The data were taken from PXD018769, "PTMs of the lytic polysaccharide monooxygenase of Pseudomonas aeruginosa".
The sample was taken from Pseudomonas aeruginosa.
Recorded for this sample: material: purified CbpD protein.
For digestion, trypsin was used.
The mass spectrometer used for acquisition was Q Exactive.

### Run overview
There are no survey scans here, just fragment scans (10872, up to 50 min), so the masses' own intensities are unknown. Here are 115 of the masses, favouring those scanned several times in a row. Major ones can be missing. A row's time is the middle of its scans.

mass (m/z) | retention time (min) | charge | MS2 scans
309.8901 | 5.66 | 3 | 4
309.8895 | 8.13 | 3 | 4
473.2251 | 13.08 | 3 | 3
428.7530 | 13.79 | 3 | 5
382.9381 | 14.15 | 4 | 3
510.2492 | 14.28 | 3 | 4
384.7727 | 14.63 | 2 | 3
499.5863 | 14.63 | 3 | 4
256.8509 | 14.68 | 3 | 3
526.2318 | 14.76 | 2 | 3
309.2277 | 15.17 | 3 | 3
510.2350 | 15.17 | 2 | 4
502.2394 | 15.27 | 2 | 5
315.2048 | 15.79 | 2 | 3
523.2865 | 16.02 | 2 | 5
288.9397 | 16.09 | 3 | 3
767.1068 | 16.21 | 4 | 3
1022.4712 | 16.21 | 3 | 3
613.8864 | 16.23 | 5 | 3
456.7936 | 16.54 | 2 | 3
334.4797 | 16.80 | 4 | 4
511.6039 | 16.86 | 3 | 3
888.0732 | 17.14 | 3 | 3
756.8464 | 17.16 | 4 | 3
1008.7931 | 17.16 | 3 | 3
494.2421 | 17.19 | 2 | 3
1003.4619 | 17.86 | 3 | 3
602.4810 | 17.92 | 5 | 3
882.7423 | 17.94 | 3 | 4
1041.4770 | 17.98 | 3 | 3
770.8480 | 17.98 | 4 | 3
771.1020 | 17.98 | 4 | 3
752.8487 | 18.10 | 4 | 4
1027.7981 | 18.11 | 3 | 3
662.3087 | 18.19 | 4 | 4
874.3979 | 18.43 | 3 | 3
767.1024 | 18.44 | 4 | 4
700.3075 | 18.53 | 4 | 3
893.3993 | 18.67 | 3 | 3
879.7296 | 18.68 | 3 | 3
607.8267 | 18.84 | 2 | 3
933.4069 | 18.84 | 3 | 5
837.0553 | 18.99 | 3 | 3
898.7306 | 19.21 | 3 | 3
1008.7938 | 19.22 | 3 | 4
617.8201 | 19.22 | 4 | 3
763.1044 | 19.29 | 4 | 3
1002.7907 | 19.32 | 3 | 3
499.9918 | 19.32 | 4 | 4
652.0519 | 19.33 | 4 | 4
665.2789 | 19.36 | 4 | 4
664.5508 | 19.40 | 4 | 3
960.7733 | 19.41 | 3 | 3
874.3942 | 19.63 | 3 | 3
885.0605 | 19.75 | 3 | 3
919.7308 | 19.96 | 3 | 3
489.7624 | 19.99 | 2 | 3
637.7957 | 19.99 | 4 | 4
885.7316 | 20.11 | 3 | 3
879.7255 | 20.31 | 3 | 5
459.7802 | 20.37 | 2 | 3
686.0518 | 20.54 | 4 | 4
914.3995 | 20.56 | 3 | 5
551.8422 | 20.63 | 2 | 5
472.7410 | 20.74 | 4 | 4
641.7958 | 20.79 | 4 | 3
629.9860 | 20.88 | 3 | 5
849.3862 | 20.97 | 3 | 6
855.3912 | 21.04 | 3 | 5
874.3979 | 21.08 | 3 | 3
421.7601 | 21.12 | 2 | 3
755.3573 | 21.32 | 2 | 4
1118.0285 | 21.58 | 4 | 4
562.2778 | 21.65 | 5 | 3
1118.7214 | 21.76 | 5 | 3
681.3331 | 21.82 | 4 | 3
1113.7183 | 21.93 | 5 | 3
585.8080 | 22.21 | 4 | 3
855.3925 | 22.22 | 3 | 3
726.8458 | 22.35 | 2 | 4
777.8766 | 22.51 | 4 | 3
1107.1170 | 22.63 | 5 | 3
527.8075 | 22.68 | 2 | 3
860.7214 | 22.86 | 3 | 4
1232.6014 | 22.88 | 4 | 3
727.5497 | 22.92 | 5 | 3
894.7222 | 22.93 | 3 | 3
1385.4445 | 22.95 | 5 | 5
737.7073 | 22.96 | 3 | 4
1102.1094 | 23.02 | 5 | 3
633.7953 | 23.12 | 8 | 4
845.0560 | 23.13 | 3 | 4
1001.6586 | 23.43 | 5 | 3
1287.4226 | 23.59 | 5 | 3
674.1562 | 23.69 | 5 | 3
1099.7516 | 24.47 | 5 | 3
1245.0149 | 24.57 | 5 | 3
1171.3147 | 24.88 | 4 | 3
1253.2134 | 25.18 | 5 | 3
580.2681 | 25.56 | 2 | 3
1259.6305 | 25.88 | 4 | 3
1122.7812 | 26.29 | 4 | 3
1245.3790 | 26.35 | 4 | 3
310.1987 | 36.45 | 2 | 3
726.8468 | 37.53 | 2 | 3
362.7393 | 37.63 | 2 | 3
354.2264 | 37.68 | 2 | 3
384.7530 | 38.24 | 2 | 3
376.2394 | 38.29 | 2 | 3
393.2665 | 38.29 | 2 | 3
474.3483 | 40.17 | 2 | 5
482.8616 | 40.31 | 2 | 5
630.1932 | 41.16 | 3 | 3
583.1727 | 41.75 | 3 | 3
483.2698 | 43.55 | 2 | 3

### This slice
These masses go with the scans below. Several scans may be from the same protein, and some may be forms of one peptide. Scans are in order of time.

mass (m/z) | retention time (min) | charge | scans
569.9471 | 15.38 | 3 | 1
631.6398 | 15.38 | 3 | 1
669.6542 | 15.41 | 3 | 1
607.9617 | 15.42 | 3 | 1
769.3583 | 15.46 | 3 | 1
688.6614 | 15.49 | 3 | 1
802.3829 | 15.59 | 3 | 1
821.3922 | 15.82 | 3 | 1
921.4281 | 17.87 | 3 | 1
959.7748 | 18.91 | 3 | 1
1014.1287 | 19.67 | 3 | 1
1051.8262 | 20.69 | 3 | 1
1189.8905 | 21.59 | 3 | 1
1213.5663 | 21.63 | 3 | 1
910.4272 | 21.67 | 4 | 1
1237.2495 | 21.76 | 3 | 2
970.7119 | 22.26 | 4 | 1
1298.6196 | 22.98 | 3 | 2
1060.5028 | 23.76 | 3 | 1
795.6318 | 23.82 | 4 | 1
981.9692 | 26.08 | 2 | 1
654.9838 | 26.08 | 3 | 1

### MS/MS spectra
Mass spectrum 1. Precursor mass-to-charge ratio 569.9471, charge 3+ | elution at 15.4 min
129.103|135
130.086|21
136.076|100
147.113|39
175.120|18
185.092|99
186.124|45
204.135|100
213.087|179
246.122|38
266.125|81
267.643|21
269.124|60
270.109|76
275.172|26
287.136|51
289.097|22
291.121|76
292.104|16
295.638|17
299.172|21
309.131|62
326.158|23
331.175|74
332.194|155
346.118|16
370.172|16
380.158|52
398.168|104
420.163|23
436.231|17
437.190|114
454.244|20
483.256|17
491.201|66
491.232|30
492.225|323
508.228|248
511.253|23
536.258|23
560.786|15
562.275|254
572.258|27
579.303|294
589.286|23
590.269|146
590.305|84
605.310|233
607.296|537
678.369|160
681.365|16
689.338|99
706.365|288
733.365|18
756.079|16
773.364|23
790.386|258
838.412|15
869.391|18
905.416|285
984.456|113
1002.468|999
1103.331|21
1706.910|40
Candidate: GNHQAVVPDGQLC(+57.02)GAGK
Estimated confidence: 0.99
From: Chitin-binding protein CbpD (cbpD, Q9I589) (or a close relative)
Interpreted peaks: y10 1002.468 | b6 607.296 | y5 492.225 | a6 579.303 | b7 706.365 | y9 905.416 | y8 790.386 | b5 508.228 | y6 605.310 | internal PD 213.087 | a7 678.369 | y4 332.194 | b6-NH3 590.269 | y1-H2O 129.103 | b4 437.190 | y10-H2O 984.456 | internal PDGQ 398.168 | y2 204.135 | internal PD-CO 185.092 | b7-NH3 689.338 | internal HQ 266.125 | b3-H2O 291.121 | internal PDG 270.109 | b5-NH3 491.201 | b3 309.131 | y2-H2O 186.124 | y1 147.113 | y3 275.172 | internal PDGQL 511.253 | b4-NH3 420.163 | b6-H2O 589.286 | y8-NH3 773.364 | internal C(+57.02)GA 289.097 | y1-NH3 130.086 | internal QAV 299.172 | y7 733.365 | internal HQAV 436.231 | b6-NH3++ 295.638 | b3-NH3 292.104 | internal C(+57.02)GAG 346.118

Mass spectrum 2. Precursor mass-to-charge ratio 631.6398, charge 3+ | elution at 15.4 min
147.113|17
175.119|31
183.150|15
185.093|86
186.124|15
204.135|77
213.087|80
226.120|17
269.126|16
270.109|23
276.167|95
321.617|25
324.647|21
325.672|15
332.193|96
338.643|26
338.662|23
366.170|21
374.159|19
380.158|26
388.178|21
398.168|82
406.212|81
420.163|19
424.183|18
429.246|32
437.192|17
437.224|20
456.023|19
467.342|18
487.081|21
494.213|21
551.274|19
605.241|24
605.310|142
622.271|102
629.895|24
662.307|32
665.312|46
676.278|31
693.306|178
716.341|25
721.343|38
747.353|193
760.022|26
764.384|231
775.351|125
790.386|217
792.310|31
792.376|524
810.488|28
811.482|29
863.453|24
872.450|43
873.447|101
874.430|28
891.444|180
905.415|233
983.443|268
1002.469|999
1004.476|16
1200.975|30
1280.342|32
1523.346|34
Compared with scan 1, this peptide measures about 185.08 Da heavier. Recurring here: scan 1's y1, y2, y4, y6, y8, y9 and y10. Shifted by that mass: that scan's b3 to 494.213 (b5 here), b4 to 622.271 (b6 here), b5 to 693.306 (b7 here), b6 to 792.376 (b8 here), b7 to 891.444 (b9 here).
Candidate: ANGNHQAVVPDGQLC(+57.02)GAGK
Estimated confidence: 0.99
From: Chitin-binding protein CbpD (cbpD, Q9I589) (or a close relative)
Interpreted peaks: y10 1002.469 | b8 792.376 | y9 905.415 | a8 764.384 | y8 790.386 | b9 891.444 | b7 693.306 | y6 605.310 | b8-NH3 775.351 | b6 622.271 | y4 332.193 | internal PD-CO 185.093 | internal PDGQ 398.168 | internal PD 213.087 | y2 204.135 | a7 665.312 | b7-NH3 676.278 | b7-NH3++ 338.643 | y7-NH3 716.341 | b6-NH3 605.241 | a9 863.453 | internal PDG 270.109 | b5 494.213 | b8-NH3++ 388.178 | b9-H2O++ 437.224 | y11++ 551.274 | y1 147.113 | internal GNHQ 437.192 | y2-H2O 186.124

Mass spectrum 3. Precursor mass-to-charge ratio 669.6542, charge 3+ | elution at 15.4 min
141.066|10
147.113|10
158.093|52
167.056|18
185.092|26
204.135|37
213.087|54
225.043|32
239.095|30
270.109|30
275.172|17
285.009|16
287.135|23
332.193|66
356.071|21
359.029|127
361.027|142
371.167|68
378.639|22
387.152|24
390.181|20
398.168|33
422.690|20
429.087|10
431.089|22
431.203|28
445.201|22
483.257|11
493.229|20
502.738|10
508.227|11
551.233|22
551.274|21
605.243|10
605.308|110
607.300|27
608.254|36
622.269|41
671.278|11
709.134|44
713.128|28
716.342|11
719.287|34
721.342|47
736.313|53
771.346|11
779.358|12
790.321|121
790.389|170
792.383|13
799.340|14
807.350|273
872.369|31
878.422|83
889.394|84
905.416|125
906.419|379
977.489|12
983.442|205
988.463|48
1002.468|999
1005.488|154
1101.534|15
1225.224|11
Compared with scan 2, the neutral mass is about 114.04 Da heavier. Recurring here: that scan's y1, y2, y4, y6, y8, y9, y10 and y11++. Shifted by that mass: scan 2's b5 to 608.254 (b6 here), b6 to 736.313 (b7 here), b7 to 807.350 (b8 here), b8 to 906.419 (b9 here), b9 to 1005.488 (b10 here).
Candidate: NANGNHQAVVPDGQLC(+57.02)GAGK
Estimated confidence: 0.99
From: Chitin-binding protein CbpD (cbpD, Q9I589) (or a close relative)
Interpreted peaks: y10 1002.468 | b9 906.419 | b8 807.350 | y8 790.389 | b10 1005.488 | y9 905.416 | b8-NH3 790.321 | y6 605.308 | b9-NH3 889.394 | a9 878.422 | y4 332.193 | internal PD 213.087 | b7 736.313 | a2 158.093 | b10-NH3 988.463 | y2 204.135 | b6 608.254 | b7-NH3 719.287 | internal PDGQ 398.168 | internal PDG 270.109 | internal PD-CO 185.092 | b9-NH3++ 445.201 | y11++ 551.274 | y10-NH3++ 493.229 | y3 275.172 | y11 1101.534 | a8 779.358 | a10 977.489 | y7-NH3 716.342 | internal PDGQLC(+57.02) 671.278 | y1 147.113

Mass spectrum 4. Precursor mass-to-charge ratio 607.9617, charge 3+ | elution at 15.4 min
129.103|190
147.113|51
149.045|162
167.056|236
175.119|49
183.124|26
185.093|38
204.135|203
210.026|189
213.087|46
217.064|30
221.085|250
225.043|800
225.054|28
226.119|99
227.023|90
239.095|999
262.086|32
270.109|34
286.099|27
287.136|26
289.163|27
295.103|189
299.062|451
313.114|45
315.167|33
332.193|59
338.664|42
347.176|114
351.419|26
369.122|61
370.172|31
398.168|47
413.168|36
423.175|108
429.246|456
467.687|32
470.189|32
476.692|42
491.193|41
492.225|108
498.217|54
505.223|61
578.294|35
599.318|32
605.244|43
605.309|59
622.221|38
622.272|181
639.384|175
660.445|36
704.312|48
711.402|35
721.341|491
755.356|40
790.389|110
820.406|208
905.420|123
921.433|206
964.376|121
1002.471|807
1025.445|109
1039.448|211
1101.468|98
Against scan 2, this peptide measures about 71.03 Da lighter. The peaks in common include scan 2's y1, y2, y4, y6, y8, y9 and y10. Moved by the same mass: scan 2's b5 to 423.175 (b4 here), b7 to 622.272 (b6 here), b8 to 721.341 (b7 here), b9 to 820.406 (b8 here).
Candidate: NGNHQAVVPDGQLC(+57.02)GAGK
Estimated confidence: 0.99
From: Chitin-binding protein CbpD (cbpD, Q9I589) (or a close relative)
Interpreted peaks: y10 1002.471 | b7 721.341 | b8 820.406 | y2 204.135 | y1-H2O 129.103 | b6 622.272 | y9 905.420 | y8 790.389 | b4 423.175 | y5 492.225 | y6 605.309 | y4 332.193 | y1 147.113 | b7-NH3 704.312 | internal PDGQ 398.168 | b6-NH3 605.244 | internal PDG 270.109 | y4-NH3 315.167

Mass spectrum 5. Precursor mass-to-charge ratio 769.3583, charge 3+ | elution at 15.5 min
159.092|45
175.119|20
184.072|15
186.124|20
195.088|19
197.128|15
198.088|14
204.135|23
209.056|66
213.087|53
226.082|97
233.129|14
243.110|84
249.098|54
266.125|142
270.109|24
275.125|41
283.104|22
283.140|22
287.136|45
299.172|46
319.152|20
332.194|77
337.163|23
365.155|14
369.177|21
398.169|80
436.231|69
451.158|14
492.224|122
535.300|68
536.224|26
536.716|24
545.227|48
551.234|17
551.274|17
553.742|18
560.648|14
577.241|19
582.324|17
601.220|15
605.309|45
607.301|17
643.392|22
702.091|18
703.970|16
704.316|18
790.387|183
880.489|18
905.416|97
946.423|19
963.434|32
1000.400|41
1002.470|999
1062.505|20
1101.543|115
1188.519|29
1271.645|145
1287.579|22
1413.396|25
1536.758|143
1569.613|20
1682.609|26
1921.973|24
Compared with scan 3, this peptide measures about 299.11 Da heavier. Recurring here: scan 3's y2, y4, y6, y8, y9, y10, y11 and y11++.
Candidate: NQGNANGNHQAVVPDGQLC(+57.02)GAGK
Estimated confidence: 0.90
From: Chitin-binding protein CbpD (cbpD, Q9I589) (or a close relative)
Interpreted peaks: y10 1002.470 | y8 790.387 | y13 1271.645 | y15 1536.758 | internal HQ 266.125 | y5 492.224 | y11 1101.543 | b2-NH3 226.082 | y9 905.416 | b2 243.110 | internal PDGQ 398.169 | y4 332.194 | internal HQAV 436.231 | internal PD 213.087 | b11-NH3++ 545.227 | internal QAV 299.172 | y6 605.309 | b12-NH3 1188.519 | internal PDG 270.109 | internal HQA 337.163 | y2 204.135 | b3-NH3 283.104 | b13-NH3 1287.579 | internal VPDG 369.177 | y2-H2O 186.124 | b11++ 553.742 | y11++ 551.274 | internal VP 197.128

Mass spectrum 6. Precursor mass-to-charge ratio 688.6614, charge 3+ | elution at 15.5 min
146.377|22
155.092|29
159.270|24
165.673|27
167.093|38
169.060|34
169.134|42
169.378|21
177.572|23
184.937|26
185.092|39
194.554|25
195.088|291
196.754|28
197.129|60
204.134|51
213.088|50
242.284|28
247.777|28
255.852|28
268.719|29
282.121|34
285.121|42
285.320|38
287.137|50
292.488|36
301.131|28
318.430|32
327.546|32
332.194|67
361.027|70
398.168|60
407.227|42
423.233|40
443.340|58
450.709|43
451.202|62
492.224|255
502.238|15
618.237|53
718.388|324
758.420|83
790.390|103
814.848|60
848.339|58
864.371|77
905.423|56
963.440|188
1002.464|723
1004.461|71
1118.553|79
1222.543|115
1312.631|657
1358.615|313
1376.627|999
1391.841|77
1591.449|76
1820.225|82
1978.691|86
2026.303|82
Against scan 3, this peptide measures about 57.02 Da heavier. Shared peaks include scan 3's y2, y4, y8, y9 and y10. Shifted by that mass: scan 3's b8 to 864.371 (b9 here), b9 to 963.440 (b10 here).
Candidate: GNANGNHQAVVPDGQLC(+57.02)GAGK
Estimated confidence: 0.90
From: Chitin-binding protein CbpD (cbpD, Q9I589) (or a close relative)
Interpreted peaks: y10 1002.464 | y5 492.224 | b10 963.440 | y8 790.390 | b9 864.371 | y4 332.194 | internal NHQA 451.202 | internal PDGQ 398.168 | y9 905.423 | y2 204.134

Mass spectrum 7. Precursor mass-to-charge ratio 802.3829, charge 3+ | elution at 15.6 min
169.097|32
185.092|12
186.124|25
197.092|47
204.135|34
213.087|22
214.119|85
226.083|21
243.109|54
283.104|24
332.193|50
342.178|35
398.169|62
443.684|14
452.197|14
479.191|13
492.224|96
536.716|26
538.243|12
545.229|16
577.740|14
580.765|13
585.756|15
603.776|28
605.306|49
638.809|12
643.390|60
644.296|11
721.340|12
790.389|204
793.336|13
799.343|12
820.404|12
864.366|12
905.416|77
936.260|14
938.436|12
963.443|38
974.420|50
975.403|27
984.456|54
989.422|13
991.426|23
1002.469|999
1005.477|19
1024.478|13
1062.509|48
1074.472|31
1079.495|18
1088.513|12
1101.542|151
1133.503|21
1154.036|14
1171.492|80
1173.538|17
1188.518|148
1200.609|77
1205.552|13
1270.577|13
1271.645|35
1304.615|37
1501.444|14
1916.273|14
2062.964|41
Against scan 5, the neutral mass is about 99.07 Da heavier. Shared peaks include scan 5's y4, y5, y6, y8, y9, y10, y11 and y13. Shifted by that mass: that scan's b2 to 342.178 (b3 here).
Candidate: VNQGNANGNHQAVVPDGQLC(+57.02)GAGK
Estimated confidence: 0.99
From: Chitin-binding protein CbpD (cbpD, Q9I589) (or a close relative)
Interpreted peaks: y10 1002.469 | y8 790.389 | y11 1101.542 | b12-NH3 1188.518 | y5 492.224 | b2 214.119 | y12 1200.609 | y9 905.416 | internal PDGQ 398.169 | internal NQ 243.109 | y10-H2O 984.456 | y4 332.193 | y6 605.306 | b2-NH3 197.092 | b13 1304.615 | b3 342.178 | y13 1271.645 | y2 204.135 | a2 186.124 | internal PD 213.087 | b12 1205.552 | b10-NH3 989.422 | internal PD-CO 185.092 | y19-NH3++ 938.436 | b13-NH3++ 644.296

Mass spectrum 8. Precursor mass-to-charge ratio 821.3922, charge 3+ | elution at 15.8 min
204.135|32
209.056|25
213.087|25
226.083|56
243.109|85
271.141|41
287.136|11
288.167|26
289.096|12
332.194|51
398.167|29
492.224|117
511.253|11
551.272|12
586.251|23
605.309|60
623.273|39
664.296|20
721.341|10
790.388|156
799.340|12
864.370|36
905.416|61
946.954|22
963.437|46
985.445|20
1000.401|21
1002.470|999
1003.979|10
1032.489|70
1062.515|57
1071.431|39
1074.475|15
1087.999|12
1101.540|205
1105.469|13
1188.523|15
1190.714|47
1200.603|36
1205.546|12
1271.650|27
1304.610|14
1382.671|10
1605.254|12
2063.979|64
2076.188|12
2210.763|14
Relative to scan 7, the neutral mass is about 57.03 Da heavier. Shared peaks include scan 7's y5, y6, y8, y9, y10, y11, y12 and y13. Moved by the same mass: scan 7's b2 to 271.141 (b3 here).
Candidate: GVNQGNANGNHQAVVPDGQLC(+57.02)GAGK
Estimated confidence: 0.99
From: Chitin-binding protein CbpD (cbpD, Q9I589) (or a close relative)
Interpreted peaks: y10 1002.470 | y11 1101.540 | y8 790.388 | y5 492.224 | internal NQ 243.109 | y21++ 1032.489 | y21 2063.979 | y9 905.416 | y6 605.309 | y4 332.194 | b3 271.141 | b13-NH3++ 623.273 | y12 1200.603 | y2 204.135 | internal PDGQ 398.167 | y13 1271.650 | internal PD 213.087 | y19++ 946.954 | y10-NH3 985.445 | y11++ 551.272 | y22-NH3++ 1087.999 | internal C(+57.02)GA 289.096 | internal PDGQL 511.253 | y20++ 1003.979 | y14-NH3 1382.671

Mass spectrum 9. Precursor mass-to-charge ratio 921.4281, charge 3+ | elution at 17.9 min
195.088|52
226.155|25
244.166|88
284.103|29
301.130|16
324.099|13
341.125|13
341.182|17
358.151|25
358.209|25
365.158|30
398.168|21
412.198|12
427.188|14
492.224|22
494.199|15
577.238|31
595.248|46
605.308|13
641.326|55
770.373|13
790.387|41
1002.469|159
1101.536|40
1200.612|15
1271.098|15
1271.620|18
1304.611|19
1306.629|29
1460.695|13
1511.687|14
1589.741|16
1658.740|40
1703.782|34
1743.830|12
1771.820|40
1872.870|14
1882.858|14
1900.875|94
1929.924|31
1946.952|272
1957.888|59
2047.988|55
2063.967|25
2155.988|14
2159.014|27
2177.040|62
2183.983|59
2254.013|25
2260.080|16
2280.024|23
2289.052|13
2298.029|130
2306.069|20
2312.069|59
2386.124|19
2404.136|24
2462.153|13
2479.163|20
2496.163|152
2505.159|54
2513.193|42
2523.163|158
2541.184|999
Against scan 8, the neutral mass is about 300.11 Da heavier. The peaks in common include scan 8's y5, y6, y8, y10, y11, y12 and y21.
Candidate: WNGVNQGNANGNHQAVVPDGQLC(+57.02)GAGK
Estimated confidence: 0.90
From: Chitin-binding protein CbpD (cbpD, Q9I589) (or a close relative)
Interpreted peaks: y10 1002.469 | y8 790.387 | y11 1101.536 | b2-NH3 284.103 | y21 2063.967 | b3 358.151 | y5 492.224 | internal PDGQ 398.168 | y23 2306.069 | b2 301.130 | y12 1200.612 | y6 605.308 | y23-NH3 2289.052 | b3-NH3 341.125 | y25 2462.153

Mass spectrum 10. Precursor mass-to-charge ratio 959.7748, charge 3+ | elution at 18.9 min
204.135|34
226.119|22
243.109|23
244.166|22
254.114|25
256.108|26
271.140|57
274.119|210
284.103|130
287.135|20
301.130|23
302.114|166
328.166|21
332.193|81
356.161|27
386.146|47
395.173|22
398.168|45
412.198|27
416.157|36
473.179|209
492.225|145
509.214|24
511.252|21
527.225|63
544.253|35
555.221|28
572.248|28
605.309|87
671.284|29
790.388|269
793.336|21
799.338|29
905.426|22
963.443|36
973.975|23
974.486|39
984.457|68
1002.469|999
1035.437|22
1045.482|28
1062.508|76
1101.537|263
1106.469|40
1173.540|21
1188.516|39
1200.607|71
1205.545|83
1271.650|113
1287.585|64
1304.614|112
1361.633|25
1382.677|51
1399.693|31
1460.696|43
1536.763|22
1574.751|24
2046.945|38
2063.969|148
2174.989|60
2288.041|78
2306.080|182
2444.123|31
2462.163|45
Compared with scan 9, this peptide measures about 115.04 Da heavier. Recurring here: scan 9's y6, y8, y10, y11, y12, y21, y23 and y25.
Candidate: DWNGVNQGNANGNHQAVVPDGQLC(+57.02)GAGK
Estimated confidence: 0.99
From: Chitin-binding protein CbpD (cbpD, Q9I589) (or a close relative)
Interpreted peaks: y10 1002.469 | y8 790.388 | y11 1101.537 | a2 274.119 | b4 473.179 | y23 2306.080 | b2 302.114 | y21 2063.969 | y5 492.225 | b2-H2O 284.103 | y13 1271.650 | y6 605.309 | y4 332.193 | y12 1200.607 | y10-H2O 984.457 | y22-NH3 2174.989 | internal NGV 271.140 | y14-NH3 1382.677 | internal PDGQ 398.168 | y25 2462.163 | y21-NH3 2046.945 | b3 416.157 | a5 544.253 | y2 204.135 | y14 1399.693 | internal PDGQLC(+57.02) 671.284 | b5-NH3 555.221 | b5 572.248 | internal NQ 243.109 | internal WN 301.130 | y15 1536.763 | internal PDGQL 511.252

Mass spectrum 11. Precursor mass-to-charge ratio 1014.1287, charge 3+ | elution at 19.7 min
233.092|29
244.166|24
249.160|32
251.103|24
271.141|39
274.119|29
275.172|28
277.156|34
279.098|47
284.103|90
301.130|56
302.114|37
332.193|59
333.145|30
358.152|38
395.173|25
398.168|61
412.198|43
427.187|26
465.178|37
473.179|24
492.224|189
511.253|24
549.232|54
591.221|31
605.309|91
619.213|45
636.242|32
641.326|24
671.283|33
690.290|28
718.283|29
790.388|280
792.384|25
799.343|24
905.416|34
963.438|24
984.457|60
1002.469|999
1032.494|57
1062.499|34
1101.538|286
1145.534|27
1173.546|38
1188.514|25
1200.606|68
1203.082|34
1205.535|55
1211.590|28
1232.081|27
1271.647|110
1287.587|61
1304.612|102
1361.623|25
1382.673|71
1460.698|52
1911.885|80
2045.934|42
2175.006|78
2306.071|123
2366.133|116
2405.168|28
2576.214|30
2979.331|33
Relative to scan 10, the neutral mass is about 163.06 Da heavier. The peaks in common include scan 10's y5, y6, y8, y10, y11, y12, y13 and y23. Shifted by that mass: that scan's b2 to 465.178 (b3 here), b4 to 636.242 (b5 here).
Candidate: YDWNGVNQGNANGNHQAVVPDGQLC(+57.02)GAGK
Estimated confidence: 0.99
From: Chitin-binding protein CbpD (cbpD, Q9I589) (or a close relative)
Interpreted peaks: y10 1002.469 | y11 1101.538 | y8 790.388 | y5 492.224 | y23 2306.071 | y13 1271.647 | y6 605.309 | y22-NH3 2175.006 | y14-NH3 1382.673 | y12 1200.606 | internal PDGQ 398.168 | y10-H2O 984.457 | y4 332.193 | y21++ 1032.494 | internal WN 301.130 | b2 279.098 | b5-NH3 619.213 | internal NGV 271.141 | internal WNG 358.152 | b3 465.178 | internal DW 302.114 | y24++ 1203.082 | y9 905.416 | internal PDGQLC(+57.02) 671.283 | b5 636.242 | y26 2576.214 | b6-NH3 718.283 | internal DW-CO 274.119 | y3 275.172 | internal DWNG 473.179 | a2 251.103 | internal PDGQL 511.253

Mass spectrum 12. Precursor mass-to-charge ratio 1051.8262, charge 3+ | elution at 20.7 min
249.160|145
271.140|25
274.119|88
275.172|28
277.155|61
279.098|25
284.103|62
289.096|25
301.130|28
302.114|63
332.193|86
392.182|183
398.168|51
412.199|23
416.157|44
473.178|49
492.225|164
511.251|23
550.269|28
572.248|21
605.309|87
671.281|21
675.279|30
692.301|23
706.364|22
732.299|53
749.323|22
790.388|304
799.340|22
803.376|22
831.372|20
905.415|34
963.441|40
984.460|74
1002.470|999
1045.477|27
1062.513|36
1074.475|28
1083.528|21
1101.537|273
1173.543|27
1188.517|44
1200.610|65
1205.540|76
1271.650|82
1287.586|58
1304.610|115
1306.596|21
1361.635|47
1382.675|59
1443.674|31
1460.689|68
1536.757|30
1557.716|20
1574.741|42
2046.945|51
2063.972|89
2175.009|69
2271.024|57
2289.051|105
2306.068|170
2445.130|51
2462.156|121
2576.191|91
Compared with scan 11, this peptide measures about 113.09 Da heavier. Recurring here: scan 11's y8, y9, y10, y11, y12, y13, y23 and y26. Moved by the same mass: that scan's b2 to 392.182 (b3 here), b5 to 749.323 (b6 here).
Candidate: LYDWNGVNQGNANGNHQAVVPDGQLC(+57.02)GAGK
Estimated confidence: 0.99
From: Chitin-binding protein CbpD (cbpD, Q9I589) (or a close relative)
Interpreted peaks: y10 1002.470 | y8 790.388 | y11 1101.537 | b3 392.182 | y23 2306.068 | y5 492.225 | a2 249.160 | y25 2462.156 | y23-NH3 2289.051 | y26 2576.191 | y21 2063.972 | internal DW-CO 274.119 | y6 605.309 | y4 332.193 | y13 1271.650 | y10-H2O 984.460 | y22-NH3 2175.009 | y12 1200.610 | internal DW 302.114 | b2 277.155 | y14-NH3 1382.675 | b6-NH3 732.299 | y21-NH3 2046.945 | y25-NH3 2445.130 | internal PDGQ 398.168 | internal DWNG 473.178 | internal DWN 416.157 | y9 905.415 | y15 1536.757 | b5-NH3 675.279 | y3 275.172 | internal WN 301.130 | b22-H2O++ 1173.543 | internal C(+57.02)GA 289.096 | internal YD 279.098 | internal NGV 271.140 | b5 692.301 | internal PDGQL 511.251 | b6 749.323 | internal PDGQLC(+57.02) 671.281 | y11-H2O 1083.528 | b7-NH3 831.372

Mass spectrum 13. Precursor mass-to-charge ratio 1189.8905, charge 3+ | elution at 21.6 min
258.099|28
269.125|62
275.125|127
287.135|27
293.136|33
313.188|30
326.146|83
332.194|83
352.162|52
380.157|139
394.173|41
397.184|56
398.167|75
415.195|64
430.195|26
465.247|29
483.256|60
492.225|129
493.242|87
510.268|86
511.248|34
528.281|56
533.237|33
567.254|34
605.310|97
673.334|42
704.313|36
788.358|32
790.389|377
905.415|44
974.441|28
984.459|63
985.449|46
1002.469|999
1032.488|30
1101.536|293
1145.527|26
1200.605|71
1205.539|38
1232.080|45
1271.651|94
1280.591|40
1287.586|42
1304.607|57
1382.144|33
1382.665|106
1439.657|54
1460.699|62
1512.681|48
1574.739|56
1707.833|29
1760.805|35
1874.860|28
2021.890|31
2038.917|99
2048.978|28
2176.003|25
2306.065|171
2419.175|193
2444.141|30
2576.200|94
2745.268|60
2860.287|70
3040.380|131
Compared with scan 12, this peptide measures about 414.19 Da heavier. Recurring here: scan 12's y8, y9, y10, y11, y12, y13, y23 and y26.
Candidate: GGTQALYDWNGVNQGNANGNHQAVVPDGQLC(+57.02)GAGK
Estimated confidence: 0.90
From: Chitin-binding protein CbpD (cbpD, Q9I589) (or a close relative)
Interpreted peaks: y10 1002.469 | y8 790.389 | y11 1101.536 | y23 2306.065 | y29 3040.380 | y5 492.225 | y14-NH3 1382.665 | y6 605.310 | y13 1271.651 | y26 2576.200 | b6-H2O 510.268 | y4 332.194 | b4-H2O 326.146 | b5-NH3 398.167 | y12 1200.605 | y28-NH3 2860.287 | b5 415.195 | y10-H2O 984.459 | internal GTQ-H2O 269.125 | y27-NH3 2745.268 | b5-H2O 397.184 | b6 528.281 | y10-NH3 985.449 | y9 905.415 | b7-H2O 673.334 | b6-NH3 511.248 | b8-H2O 788.358 | internal QAL 313.188 | y21++ 1032.488 | y25-H2O 2444.141 | y17 1707.833 | b9-H2O 974.441 | internal GTQ 287.135

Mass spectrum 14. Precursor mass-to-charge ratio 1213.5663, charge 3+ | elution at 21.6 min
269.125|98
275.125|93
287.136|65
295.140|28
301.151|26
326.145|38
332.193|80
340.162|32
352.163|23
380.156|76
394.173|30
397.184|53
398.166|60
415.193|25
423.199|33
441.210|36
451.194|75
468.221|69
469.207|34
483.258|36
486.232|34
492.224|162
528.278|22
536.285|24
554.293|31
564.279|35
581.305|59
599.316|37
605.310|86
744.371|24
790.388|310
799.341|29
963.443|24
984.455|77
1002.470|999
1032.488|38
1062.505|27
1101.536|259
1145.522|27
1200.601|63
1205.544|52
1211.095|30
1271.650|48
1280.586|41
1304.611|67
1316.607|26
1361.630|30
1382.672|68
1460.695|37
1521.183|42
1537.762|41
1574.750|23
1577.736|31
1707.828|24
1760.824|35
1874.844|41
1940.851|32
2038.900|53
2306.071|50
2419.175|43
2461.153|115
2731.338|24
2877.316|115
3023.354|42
Relative to scan 13, the neutral mass is about 71.03 Da heavier. The peaks in common include that scan's y8, y10, y11, y12, y13, y17, y21++ and y23. Moved by the same mass: that scan's b5 to 486.232 (b6 here), b6 to 599.316 (b7 here).
Candidate: AGGTQALYDWNGVNQGNANGNHQAVVPDGQLC(+57.02)GAGK
Estimated confidence: 0.90
From: Chitin-binding protein CbpD (cbpD, Q9I589) (or a close relative)
Interpreted peaks: y10 1002.470 | y8 790.388 | y11 1101.536 | y5 492.224 | y28 2877.316 | b4-H2O 269.125 | y6 605.310 | y4 332.193 | y10-H2O 984.455 | b6-H2O 468.221 | y14-NH3 1382.672 | b4 287.136 | y12 1200.601 | b5-NH3 398.166 | b7-H2O 581.305 | b5-H2O 397.184 | y23 2306.071 | y13 1271.650 | y29-NH3 3023.354 | y21++ 1032.488 | b7 599.316 | b6-NH3 469.207 | b6 486.232 | internal TQA 301.151 | b5 415.193 | b8-H2O 744.371 | y17 1707.828

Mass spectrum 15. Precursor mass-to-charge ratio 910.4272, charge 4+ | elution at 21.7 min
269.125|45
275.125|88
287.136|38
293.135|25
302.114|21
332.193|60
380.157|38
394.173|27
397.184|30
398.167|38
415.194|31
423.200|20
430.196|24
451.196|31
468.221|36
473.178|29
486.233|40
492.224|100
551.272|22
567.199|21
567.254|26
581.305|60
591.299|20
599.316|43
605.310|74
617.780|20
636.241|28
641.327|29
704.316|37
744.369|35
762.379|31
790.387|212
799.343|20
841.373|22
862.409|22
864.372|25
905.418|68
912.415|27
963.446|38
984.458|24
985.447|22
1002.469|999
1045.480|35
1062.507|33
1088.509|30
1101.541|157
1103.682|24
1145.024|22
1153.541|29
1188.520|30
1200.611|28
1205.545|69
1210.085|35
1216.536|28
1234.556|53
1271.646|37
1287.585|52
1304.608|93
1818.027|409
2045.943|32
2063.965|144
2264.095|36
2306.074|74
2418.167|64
Same neutral mass as scan 14, at another charge and at about the same time. The peaks in common include scan 14's y5, y6, y8, y10, y11, y12, y13 and y23.
Candidate: AGGTQALYDWNGVNQGNANGNHQAVVPDGQLC(+57.02)GAGK
Estimated confidence: 0.90
From: Chitin-binding protein CbpD (cbpD, Q9I589) (or a close relative)
Interpreted peaks: y10 1002.469 | y8 790.387 | y11 1101.541 | y21 2063.965 | y5 492.224 | y6 605.310 | y23 2306.074 | y9 905.418 | b7-H2O 581.305 | y4 332.193 | b12 1234.556 | b4-H2O 269.125 | b7 599.316 | b6 486.233 | b4 287.136 | b5-NH3 398.167 | y13 1271.646 | b6-H2O 468.221 | b10-H2O 1045.480 | b8-H2O 744.369 | b5 415.194 | b8 762.379 | b5-H2O 397.184 | internal DWNG 473.178 | y23++ 1153.541 | y12 1200.611 | b12-H2O 1216.536 | y10-H2O 984.458 | y11++ 551.272 | y10-NH3 985.447 | y23-NH3++ 1145.024 | internal DW 302.114

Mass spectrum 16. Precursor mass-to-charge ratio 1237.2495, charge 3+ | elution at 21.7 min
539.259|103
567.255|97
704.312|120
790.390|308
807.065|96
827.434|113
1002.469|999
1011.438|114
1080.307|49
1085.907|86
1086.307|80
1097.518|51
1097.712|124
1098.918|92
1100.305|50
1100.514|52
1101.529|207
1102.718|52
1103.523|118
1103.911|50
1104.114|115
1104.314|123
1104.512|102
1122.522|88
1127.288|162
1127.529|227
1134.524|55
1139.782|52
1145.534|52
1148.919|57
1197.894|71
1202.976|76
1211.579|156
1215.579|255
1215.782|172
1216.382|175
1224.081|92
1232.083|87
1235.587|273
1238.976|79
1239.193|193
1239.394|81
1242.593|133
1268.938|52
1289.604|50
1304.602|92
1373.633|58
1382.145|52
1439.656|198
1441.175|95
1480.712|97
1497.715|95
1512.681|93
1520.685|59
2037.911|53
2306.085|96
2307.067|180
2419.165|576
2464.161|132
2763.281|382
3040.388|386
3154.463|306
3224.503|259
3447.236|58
Compared with scan 15, this peptide measures about 71.05 Da heavier. The peaks in common include scan 15's y8, y10, y11 and y23.
Candidate: AAGGTQALYDWNGVNQGNANGNHQAVVPDGQLC(+57.02)GAGK
Estimated confidence: 0.60
Other candidates: other, probability 0.40
From: Chitin-binding protein CbpD (cbpD, Q9I589) (or a close relative), if the peptide is right
Interpreted peaks: y10 1002.469 | y29 3040.388 | y8 790.390 | y31 3224.503 | y11 1101.529 | b7-H2O 539.259 | y23 2306.085 | y29++ 1520.685 | b11 1134.524

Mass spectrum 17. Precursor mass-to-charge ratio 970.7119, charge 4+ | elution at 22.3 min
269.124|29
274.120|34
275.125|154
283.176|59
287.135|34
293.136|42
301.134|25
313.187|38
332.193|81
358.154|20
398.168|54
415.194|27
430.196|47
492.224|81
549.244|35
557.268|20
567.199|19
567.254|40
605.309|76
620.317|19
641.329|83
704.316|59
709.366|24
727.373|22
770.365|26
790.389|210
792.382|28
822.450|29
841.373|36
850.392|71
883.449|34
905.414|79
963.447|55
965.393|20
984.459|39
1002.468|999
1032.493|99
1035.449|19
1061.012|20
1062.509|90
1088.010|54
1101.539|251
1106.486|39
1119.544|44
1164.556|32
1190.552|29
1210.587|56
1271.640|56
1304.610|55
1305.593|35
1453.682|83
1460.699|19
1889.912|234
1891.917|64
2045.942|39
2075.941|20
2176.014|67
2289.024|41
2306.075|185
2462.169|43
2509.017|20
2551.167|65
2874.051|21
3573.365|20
Against scan 15, this peptide measures about 241.14 Da heavier. The peaks in common include that scan's y5, y6, y8, y9, y10, y11, y13 and y23. Shifted by that mass: scan 15's b6 to 727.373 (b9 here).
Candidate: AVAAGGTQALYDWNGVNQGNANGNHQAVVPDGQLC(+57.02)GAGK
Estimated confidence: 0.90
From: Chitin-binding protein CbpD (cbpD, Q9I589) (or a close relative)
Interpreted peaks: y10 1002.468 | y11 1101.539 | y8 790.389 | y23 2306.075 | y21++ 1032.493 | y4 332.193 | y5 492.224 | y9 905.414 | y6 605.309 | y13 1271.640 | internal PDGQ 398.168 | y22-NH3++ 1088.010 | y25 2462.169 | y23-NH3 2289.024 | y10-H2O 984.459 | y21-H2O 2045.942 | b4 313.187 | internal GTQ 287.135 | b10-H2O 822.450 | internal GTQ-H2O 269.124 | b9-H2O 709.366 | b9 727.373 | internal WNG 358.154

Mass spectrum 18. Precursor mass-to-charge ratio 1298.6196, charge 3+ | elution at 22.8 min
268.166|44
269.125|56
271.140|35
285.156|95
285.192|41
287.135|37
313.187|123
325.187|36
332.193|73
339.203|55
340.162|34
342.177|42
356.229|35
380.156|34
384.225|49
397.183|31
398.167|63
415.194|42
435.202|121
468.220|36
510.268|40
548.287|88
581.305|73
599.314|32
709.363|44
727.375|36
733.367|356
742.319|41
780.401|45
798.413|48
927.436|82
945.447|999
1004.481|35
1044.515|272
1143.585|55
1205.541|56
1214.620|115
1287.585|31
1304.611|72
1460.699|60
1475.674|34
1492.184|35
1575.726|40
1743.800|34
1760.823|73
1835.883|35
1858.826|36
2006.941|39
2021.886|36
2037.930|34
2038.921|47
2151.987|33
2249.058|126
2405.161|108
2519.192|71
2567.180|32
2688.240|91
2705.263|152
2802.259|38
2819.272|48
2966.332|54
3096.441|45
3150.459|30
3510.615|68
Candidate: AAVAAGGTQALYDWNGVNQGNANGNHQAVVPDGQLCGAGK
Estimated confidence: 0.99
From: Chitin-binding protein CbpD (cbpD, Q9I589) (or a close relative)
Interpreted peaks: y10 945.447 | y8 733.367 | y11 1044.515 | y27 2705.263 | y23 2249.058 | b4 313.187 | y5 435.202 | y13 1214.620 | y25 2405.161 | y27-NH3 2688.240 | y6 548.287 | y10-H2O 927.436 | b8-H2O 581.305 | y4 332.193 | y26 2519.192 | y35 3510.615 | internal PDGQ 398.167 | internal GTQ-H2O 269.125 | y12 1143.585 | y29-NH3 2966.332 | b5 384.225 | b10 798.413 | y30 3096.441 | b10-H2O 780.401 | b9-H2O 709.363 | internal VNQ 342.177 | a4 285.192 | y31-NH3++ 1575.726 | y21 2006.941 | y28-H2O 2802.259 | internal GTQ 287.135 | b9 727.375 | y29++ 1492.184 | internal NGV 271.140 | a5 356.229 | y19 1835.883 | b8 599.314 | y31-NH3 3150.459

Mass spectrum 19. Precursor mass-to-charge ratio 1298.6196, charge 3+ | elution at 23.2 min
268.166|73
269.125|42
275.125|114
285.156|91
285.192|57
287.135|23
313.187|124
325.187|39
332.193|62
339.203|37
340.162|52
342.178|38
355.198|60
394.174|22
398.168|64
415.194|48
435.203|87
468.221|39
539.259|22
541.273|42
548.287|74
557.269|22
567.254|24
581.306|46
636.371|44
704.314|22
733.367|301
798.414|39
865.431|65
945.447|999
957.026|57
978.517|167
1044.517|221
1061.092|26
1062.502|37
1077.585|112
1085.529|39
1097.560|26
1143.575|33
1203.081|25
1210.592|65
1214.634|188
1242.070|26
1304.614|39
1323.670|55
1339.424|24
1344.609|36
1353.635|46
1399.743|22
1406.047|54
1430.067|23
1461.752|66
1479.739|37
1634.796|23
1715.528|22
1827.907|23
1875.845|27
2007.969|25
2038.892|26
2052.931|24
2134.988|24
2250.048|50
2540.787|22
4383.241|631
Same precursor as scan 18 and at about the same time. The peaks in common include that scan's b10, y4, y5, y6, y8, y10, y11 and y12.
Candidate: AAVAAGGTQALYDWNGVNQGNANGNHQAVVPDGQLCGAGK
Estimated confidence: 0.90
From: Chitin-binding protein CbpD (cbpD, Q9I589) (or a close relative)
Interpreted peaks: y10 945.447 | y8 733.367 | y11 1044.517 | b4 313.187 | y5 435.203 | y6 548.287 | internal PDGQ 398.168 | y4 332.193 | a4 285.192 | b8-H2O 581.306 | internal GTQ-H2O 269.125 | b10 798.414 | internal VNQ 342.178 | y15 1479.739 | y12 1143.575 | y25++ 1203.081 | internal GTQ 287.135

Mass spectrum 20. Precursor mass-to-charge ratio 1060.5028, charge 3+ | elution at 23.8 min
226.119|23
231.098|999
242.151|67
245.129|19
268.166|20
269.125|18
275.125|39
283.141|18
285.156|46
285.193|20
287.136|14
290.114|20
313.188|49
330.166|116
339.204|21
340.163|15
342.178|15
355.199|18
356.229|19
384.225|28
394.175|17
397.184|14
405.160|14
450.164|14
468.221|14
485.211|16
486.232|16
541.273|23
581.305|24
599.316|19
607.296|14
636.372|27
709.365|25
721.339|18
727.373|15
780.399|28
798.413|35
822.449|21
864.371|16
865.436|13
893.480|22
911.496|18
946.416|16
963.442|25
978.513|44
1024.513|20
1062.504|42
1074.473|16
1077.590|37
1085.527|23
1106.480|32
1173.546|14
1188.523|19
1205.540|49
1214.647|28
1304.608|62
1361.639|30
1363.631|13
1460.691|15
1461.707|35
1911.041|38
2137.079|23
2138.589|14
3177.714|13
Compared with scan 18, the neutral mass is about 714.35 Da lighter. The peaks in common include that scan's b4, b5, b8, b9 and b10. Shifted by that mass: scan 18's y10 to 231.098 (y2 here), y11 to 330.166 (y3 here).
Candidate: AAVAAGGTQALYDWNGVNQGNANGNHQAVVPD
Estimated confidence: 0.90
From: Chitin-binding protein CbpD (cbpD, Q9I589) (or a close relative)
Interpreted peaks: y2 231.098 | y3 330.166 | b3 242.151 | b4 313.188 | b10 798.413 | b5 384.225 | b10-H2O 780.399 | b9-H2O 709.365 | b8-H2O 581.305 | b11-H2O 893.480 | a4 285.193 | a5 356.229 | b8 599.316 | b11 911.496 | internal GTQ-H2O 269.125 | b9 727.373 | internal VNQ 342.178 | internal GTQ 287.136

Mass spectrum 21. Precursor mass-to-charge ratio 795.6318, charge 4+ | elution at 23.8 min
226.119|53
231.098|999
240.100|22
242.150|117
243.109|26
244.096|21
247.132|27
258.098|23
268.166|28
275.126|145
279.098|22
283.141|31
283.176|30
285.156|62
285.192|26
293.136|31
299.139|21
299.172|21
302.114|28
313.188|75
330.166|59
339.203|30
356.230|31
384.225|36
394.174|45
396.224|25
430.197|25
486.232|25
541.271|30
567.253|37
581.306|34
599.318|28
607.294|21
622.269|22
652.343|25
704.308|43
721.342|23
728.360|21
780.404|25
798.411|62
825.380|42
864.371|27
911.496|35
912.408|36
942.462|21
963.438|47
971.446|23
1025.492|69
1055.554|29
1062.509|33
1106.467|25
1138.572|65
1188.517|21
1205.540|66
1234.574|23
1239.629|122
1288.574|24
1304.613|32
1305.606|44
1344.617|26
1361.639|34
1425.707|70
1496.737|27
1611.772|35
Same neutral mass as scan 20, at another charge and at about the same time. The peaks in common include that scan's b3, b4, b5, b8, b10, b11, y2 and y3.
Candidate: AAVAAGGTQALYDWNGVNQGNANGNHQAVVPD
Estimated confidence: 0.90
From: Chitin-binding protein CbpD (cbpD, Q9I589) (or a close relative)
Interpreted peaks: y2 231.098 | b3 242.150 | b4 313.188 | b10 798.411 | y3 330.166 | b5 384.225 | b11 911.496 | b8-H2O 581.306 | a5 356.230 | b8 599.318 | internal DW 302.114 | a4 285.192 | internal NQ 243.109 | b10-H2O 780.404 | internal YD 279.098 | internal QAV 299.172

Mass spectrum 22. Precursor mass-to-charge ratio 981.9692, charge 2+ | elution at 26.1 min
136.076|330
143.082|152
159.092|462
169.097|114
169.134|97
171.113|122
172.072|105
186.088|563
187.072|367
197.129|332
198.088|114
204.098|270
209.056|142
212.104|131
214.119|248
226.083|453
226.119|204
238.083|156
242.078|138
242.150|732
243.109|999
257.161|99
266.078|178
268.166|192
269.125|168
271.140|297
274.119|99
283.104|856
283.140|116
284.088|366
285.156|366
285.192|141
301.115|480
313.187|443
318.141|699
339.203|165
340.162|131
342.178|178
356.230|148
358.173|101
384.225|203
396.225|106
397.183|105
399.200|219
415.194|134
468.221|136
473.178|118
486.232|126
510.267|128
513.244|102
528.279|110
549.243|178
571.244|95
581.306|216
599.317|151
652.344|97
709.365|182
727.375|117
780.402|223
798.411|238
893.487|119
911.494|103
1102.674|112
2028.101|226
Compared with scan 20, this peptide measures about 1216.56 Da lighter. Shared peaks include scan 20's b3, b4, b5, b8, b9, b10 and b11.
Candidate: AAVAAGGTQALYDWNGVNQG
Estimated confidence: 0.99
From: Chitin-binding protein CbpD (cbpD, Q9I589) (or a close relative)
Interpreted peaks: b3 242.150 | y3 318.141 | y2-H2O 186.088 | y3-NH3 301.115 | imm. W 159.092 | b4 313.187 | y2-NH3 187.072 | imm. Y 136.076 | internal NGV 271.140 | y2 204.098 | b10 798.411 | b10-H2O 780.402 | y4-H2O 399.200 | b8-H2O 581.306 | b5 384.225 | b9-H2O 709.365 | internal VNQ 342.178 | b2 143.082 | b8 599.317 | a5 356.230 | a4 285.192 | b11-H2O 893.487 | internal DWNG 473.178 | b9 727.375 | b11 911.494 | internal GTQA 358.173 | y6-NH3 571.244

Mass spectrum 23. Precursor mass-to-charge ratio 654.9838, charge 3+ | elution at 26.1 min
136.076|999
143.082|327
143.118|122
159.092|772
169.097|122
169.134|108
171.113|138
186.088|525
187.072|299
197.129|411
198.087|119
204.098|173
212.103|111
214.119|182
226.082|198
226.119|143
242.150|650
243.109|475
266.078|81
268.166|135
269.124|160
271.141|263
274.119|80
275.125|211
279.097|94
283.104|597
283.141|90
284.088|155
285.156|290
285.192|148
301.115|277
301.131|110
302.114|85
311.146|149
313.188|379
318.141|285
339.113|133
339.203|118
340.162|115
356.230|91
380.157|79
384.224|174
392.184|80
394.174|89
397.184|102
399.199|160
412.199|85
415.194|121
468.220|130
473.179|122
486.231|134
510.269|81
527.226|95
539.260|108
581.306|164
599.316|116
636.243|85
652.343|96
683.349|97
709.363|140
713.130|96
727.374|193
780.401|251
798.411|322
The same neutral mass as scan 22, in a different charge state and at about the same time. Recurring here: that scan's b3, b4, b5, b8, b9, b10, y2 and y3.
Candidate: AAVAAGGTQALYDWNGVNQG
Estimated confidence: 0.90
From: Chitin-binding protein CbpD (cbpD, Q9I589) (or a close relative)
Interpreted peaks: imm. Y 136.076 | imm. W 159.092 | b3 242.150 | y2-H2O 186.088 | internal NQ 243.109 | b4 313.188 | b2 143.082 | b10 798.411 | y2-NH3 187.072 | y3 318.141 | y3-NH3 301.115 | internal NGV 271.141 | b10-H2O 780.401 | b9 727.374 | internal VN 214.119 | b5 384.224 | y2 204.098 | b8-H2O 581.306 | y4-H2O 399.199 | a4 285.192 | b9-H2O 709.363 | internal AV 171.113 | internal AV-CO 143.118 | internal DWNG 473.179 | b8 599.316 | internal WN 301.131 | internal YD 279.097 | a5 356.230 | internal DW 302.114 | internal DW-CO 274.119 | internal LYD 392.184

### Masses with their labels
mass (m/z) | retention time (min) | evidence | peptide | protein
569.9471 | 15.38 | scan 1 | GNHQAVVPDGQLC(+57.02)GAGK | cbpD (or a close relative)
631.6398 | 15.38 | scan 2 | ANGNHQAVVPDGQLC(+57.02)GAGK | cbpD (or a close relative)
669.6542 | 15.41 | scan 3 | NANGNHQAVVPDGQLC(+57.02)GAGK | cbpD (or a close relative)
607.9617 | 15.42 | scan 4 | NGNHQAVVPDGQLC(+57.02)GAGK | cbpD (or a close relative)
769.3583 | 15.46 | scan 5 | NQGNANGNHQAVVPDGQLC(+57.02)GAGK | cbpD (or a close relative)
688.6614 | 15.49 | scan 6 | GNANGNHQAVVPDGQLC(+57.02)GAGK | cbpD (or a close relative)
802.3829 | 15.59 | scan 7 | VNQGNANGNHQAVVPDGQLC(+57.02)GAGK | cbpD (or a close relative)
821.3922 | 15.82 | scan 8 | GVNQGNANGNHQAVVPDGQLC(+57.02)GAGK | cbpD (or a close relative)
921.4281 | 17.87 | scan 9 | WNGVNQGNANGNHQAVVPDGQLC(+57.02)GAGK | cbpD (or a close relative)
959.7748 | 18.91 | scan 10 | DWNGVNQGNANGNHQAVVPDGQLC(+57.02)GAGK | cbpD (or a close relative)
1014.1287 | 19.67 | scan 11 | YDWNGVNQGNANGNHQAVVPDGQLC(+57.02)GAGK | cbpD (or a close relative)
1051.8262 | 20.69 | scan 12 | LYDWNGVNQGNANGNHQAVVPDGQLC(+57.02)GAGK | cbpD (or a close relative)
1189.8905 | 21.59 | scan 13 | GGTQALYDWNGVNQGNANGNHQAVVPDGQLC(+57.02)GAGK | cbpD (or a close relative)
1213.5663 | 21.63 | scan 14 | AGGTQALYDWNGVNQGNANGNHQAVVPDGQLC(+57.02)GAGK | cbpD (or a close relative)
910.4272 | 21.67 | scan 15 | AGGTQALYDWNGVNQGNANGNHQAVVPDGQLC(+57.02)GAGK | cbpD (or a close relative)
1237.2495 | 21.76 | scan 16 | AAGGTQALYDWNGVNQGNANGNHQAVVPDGQLC(+57.02)GAGK (uncertain) | cbpD (or a close relative), if the peptide is right
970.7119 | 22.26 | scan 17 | AVAAGGTQALYDWNGVNQGNANGNHQAVVPDGQLC(+57.02)GAGK | cbpD (or a close relative)
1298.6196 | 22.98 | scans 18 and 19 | AAVAAGGTQALYDWNGVNQGNANGNHQAVVPDGQLCGAGK | cbpD (or a close relative)
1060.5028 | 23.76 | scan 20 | AAVAAGGTQALYDWNGVNQGNANGNHQAVVPD | cbpD (or a close relative)
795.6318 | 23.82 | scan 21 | AAVAAGGTQALYDWNGVNQGNANGNHQAVVPD | cbpD (or a close relative)
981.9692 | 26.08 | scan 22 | AAVAAGGTQALYDWNGVNQG | cbpD (or a close relative)
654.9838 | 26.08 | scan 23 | AAVAAGGTQALYDWNGVNQG | cbpD (or a close relative)

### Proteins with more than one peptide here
- Scans 1, 2, 3, 4, 5, 6, 7, 8, 9, 10, 11, 12, 13, 14, 15, 17, 18, 19, 20, 21, 22 and 23: 18 peptides of Chitin-binding protein CbpD (cbpD, Q9I589). These scans cover residues 54-93 of its 389 residues. Each could also come from a close relative. Scan 16 may belong here too.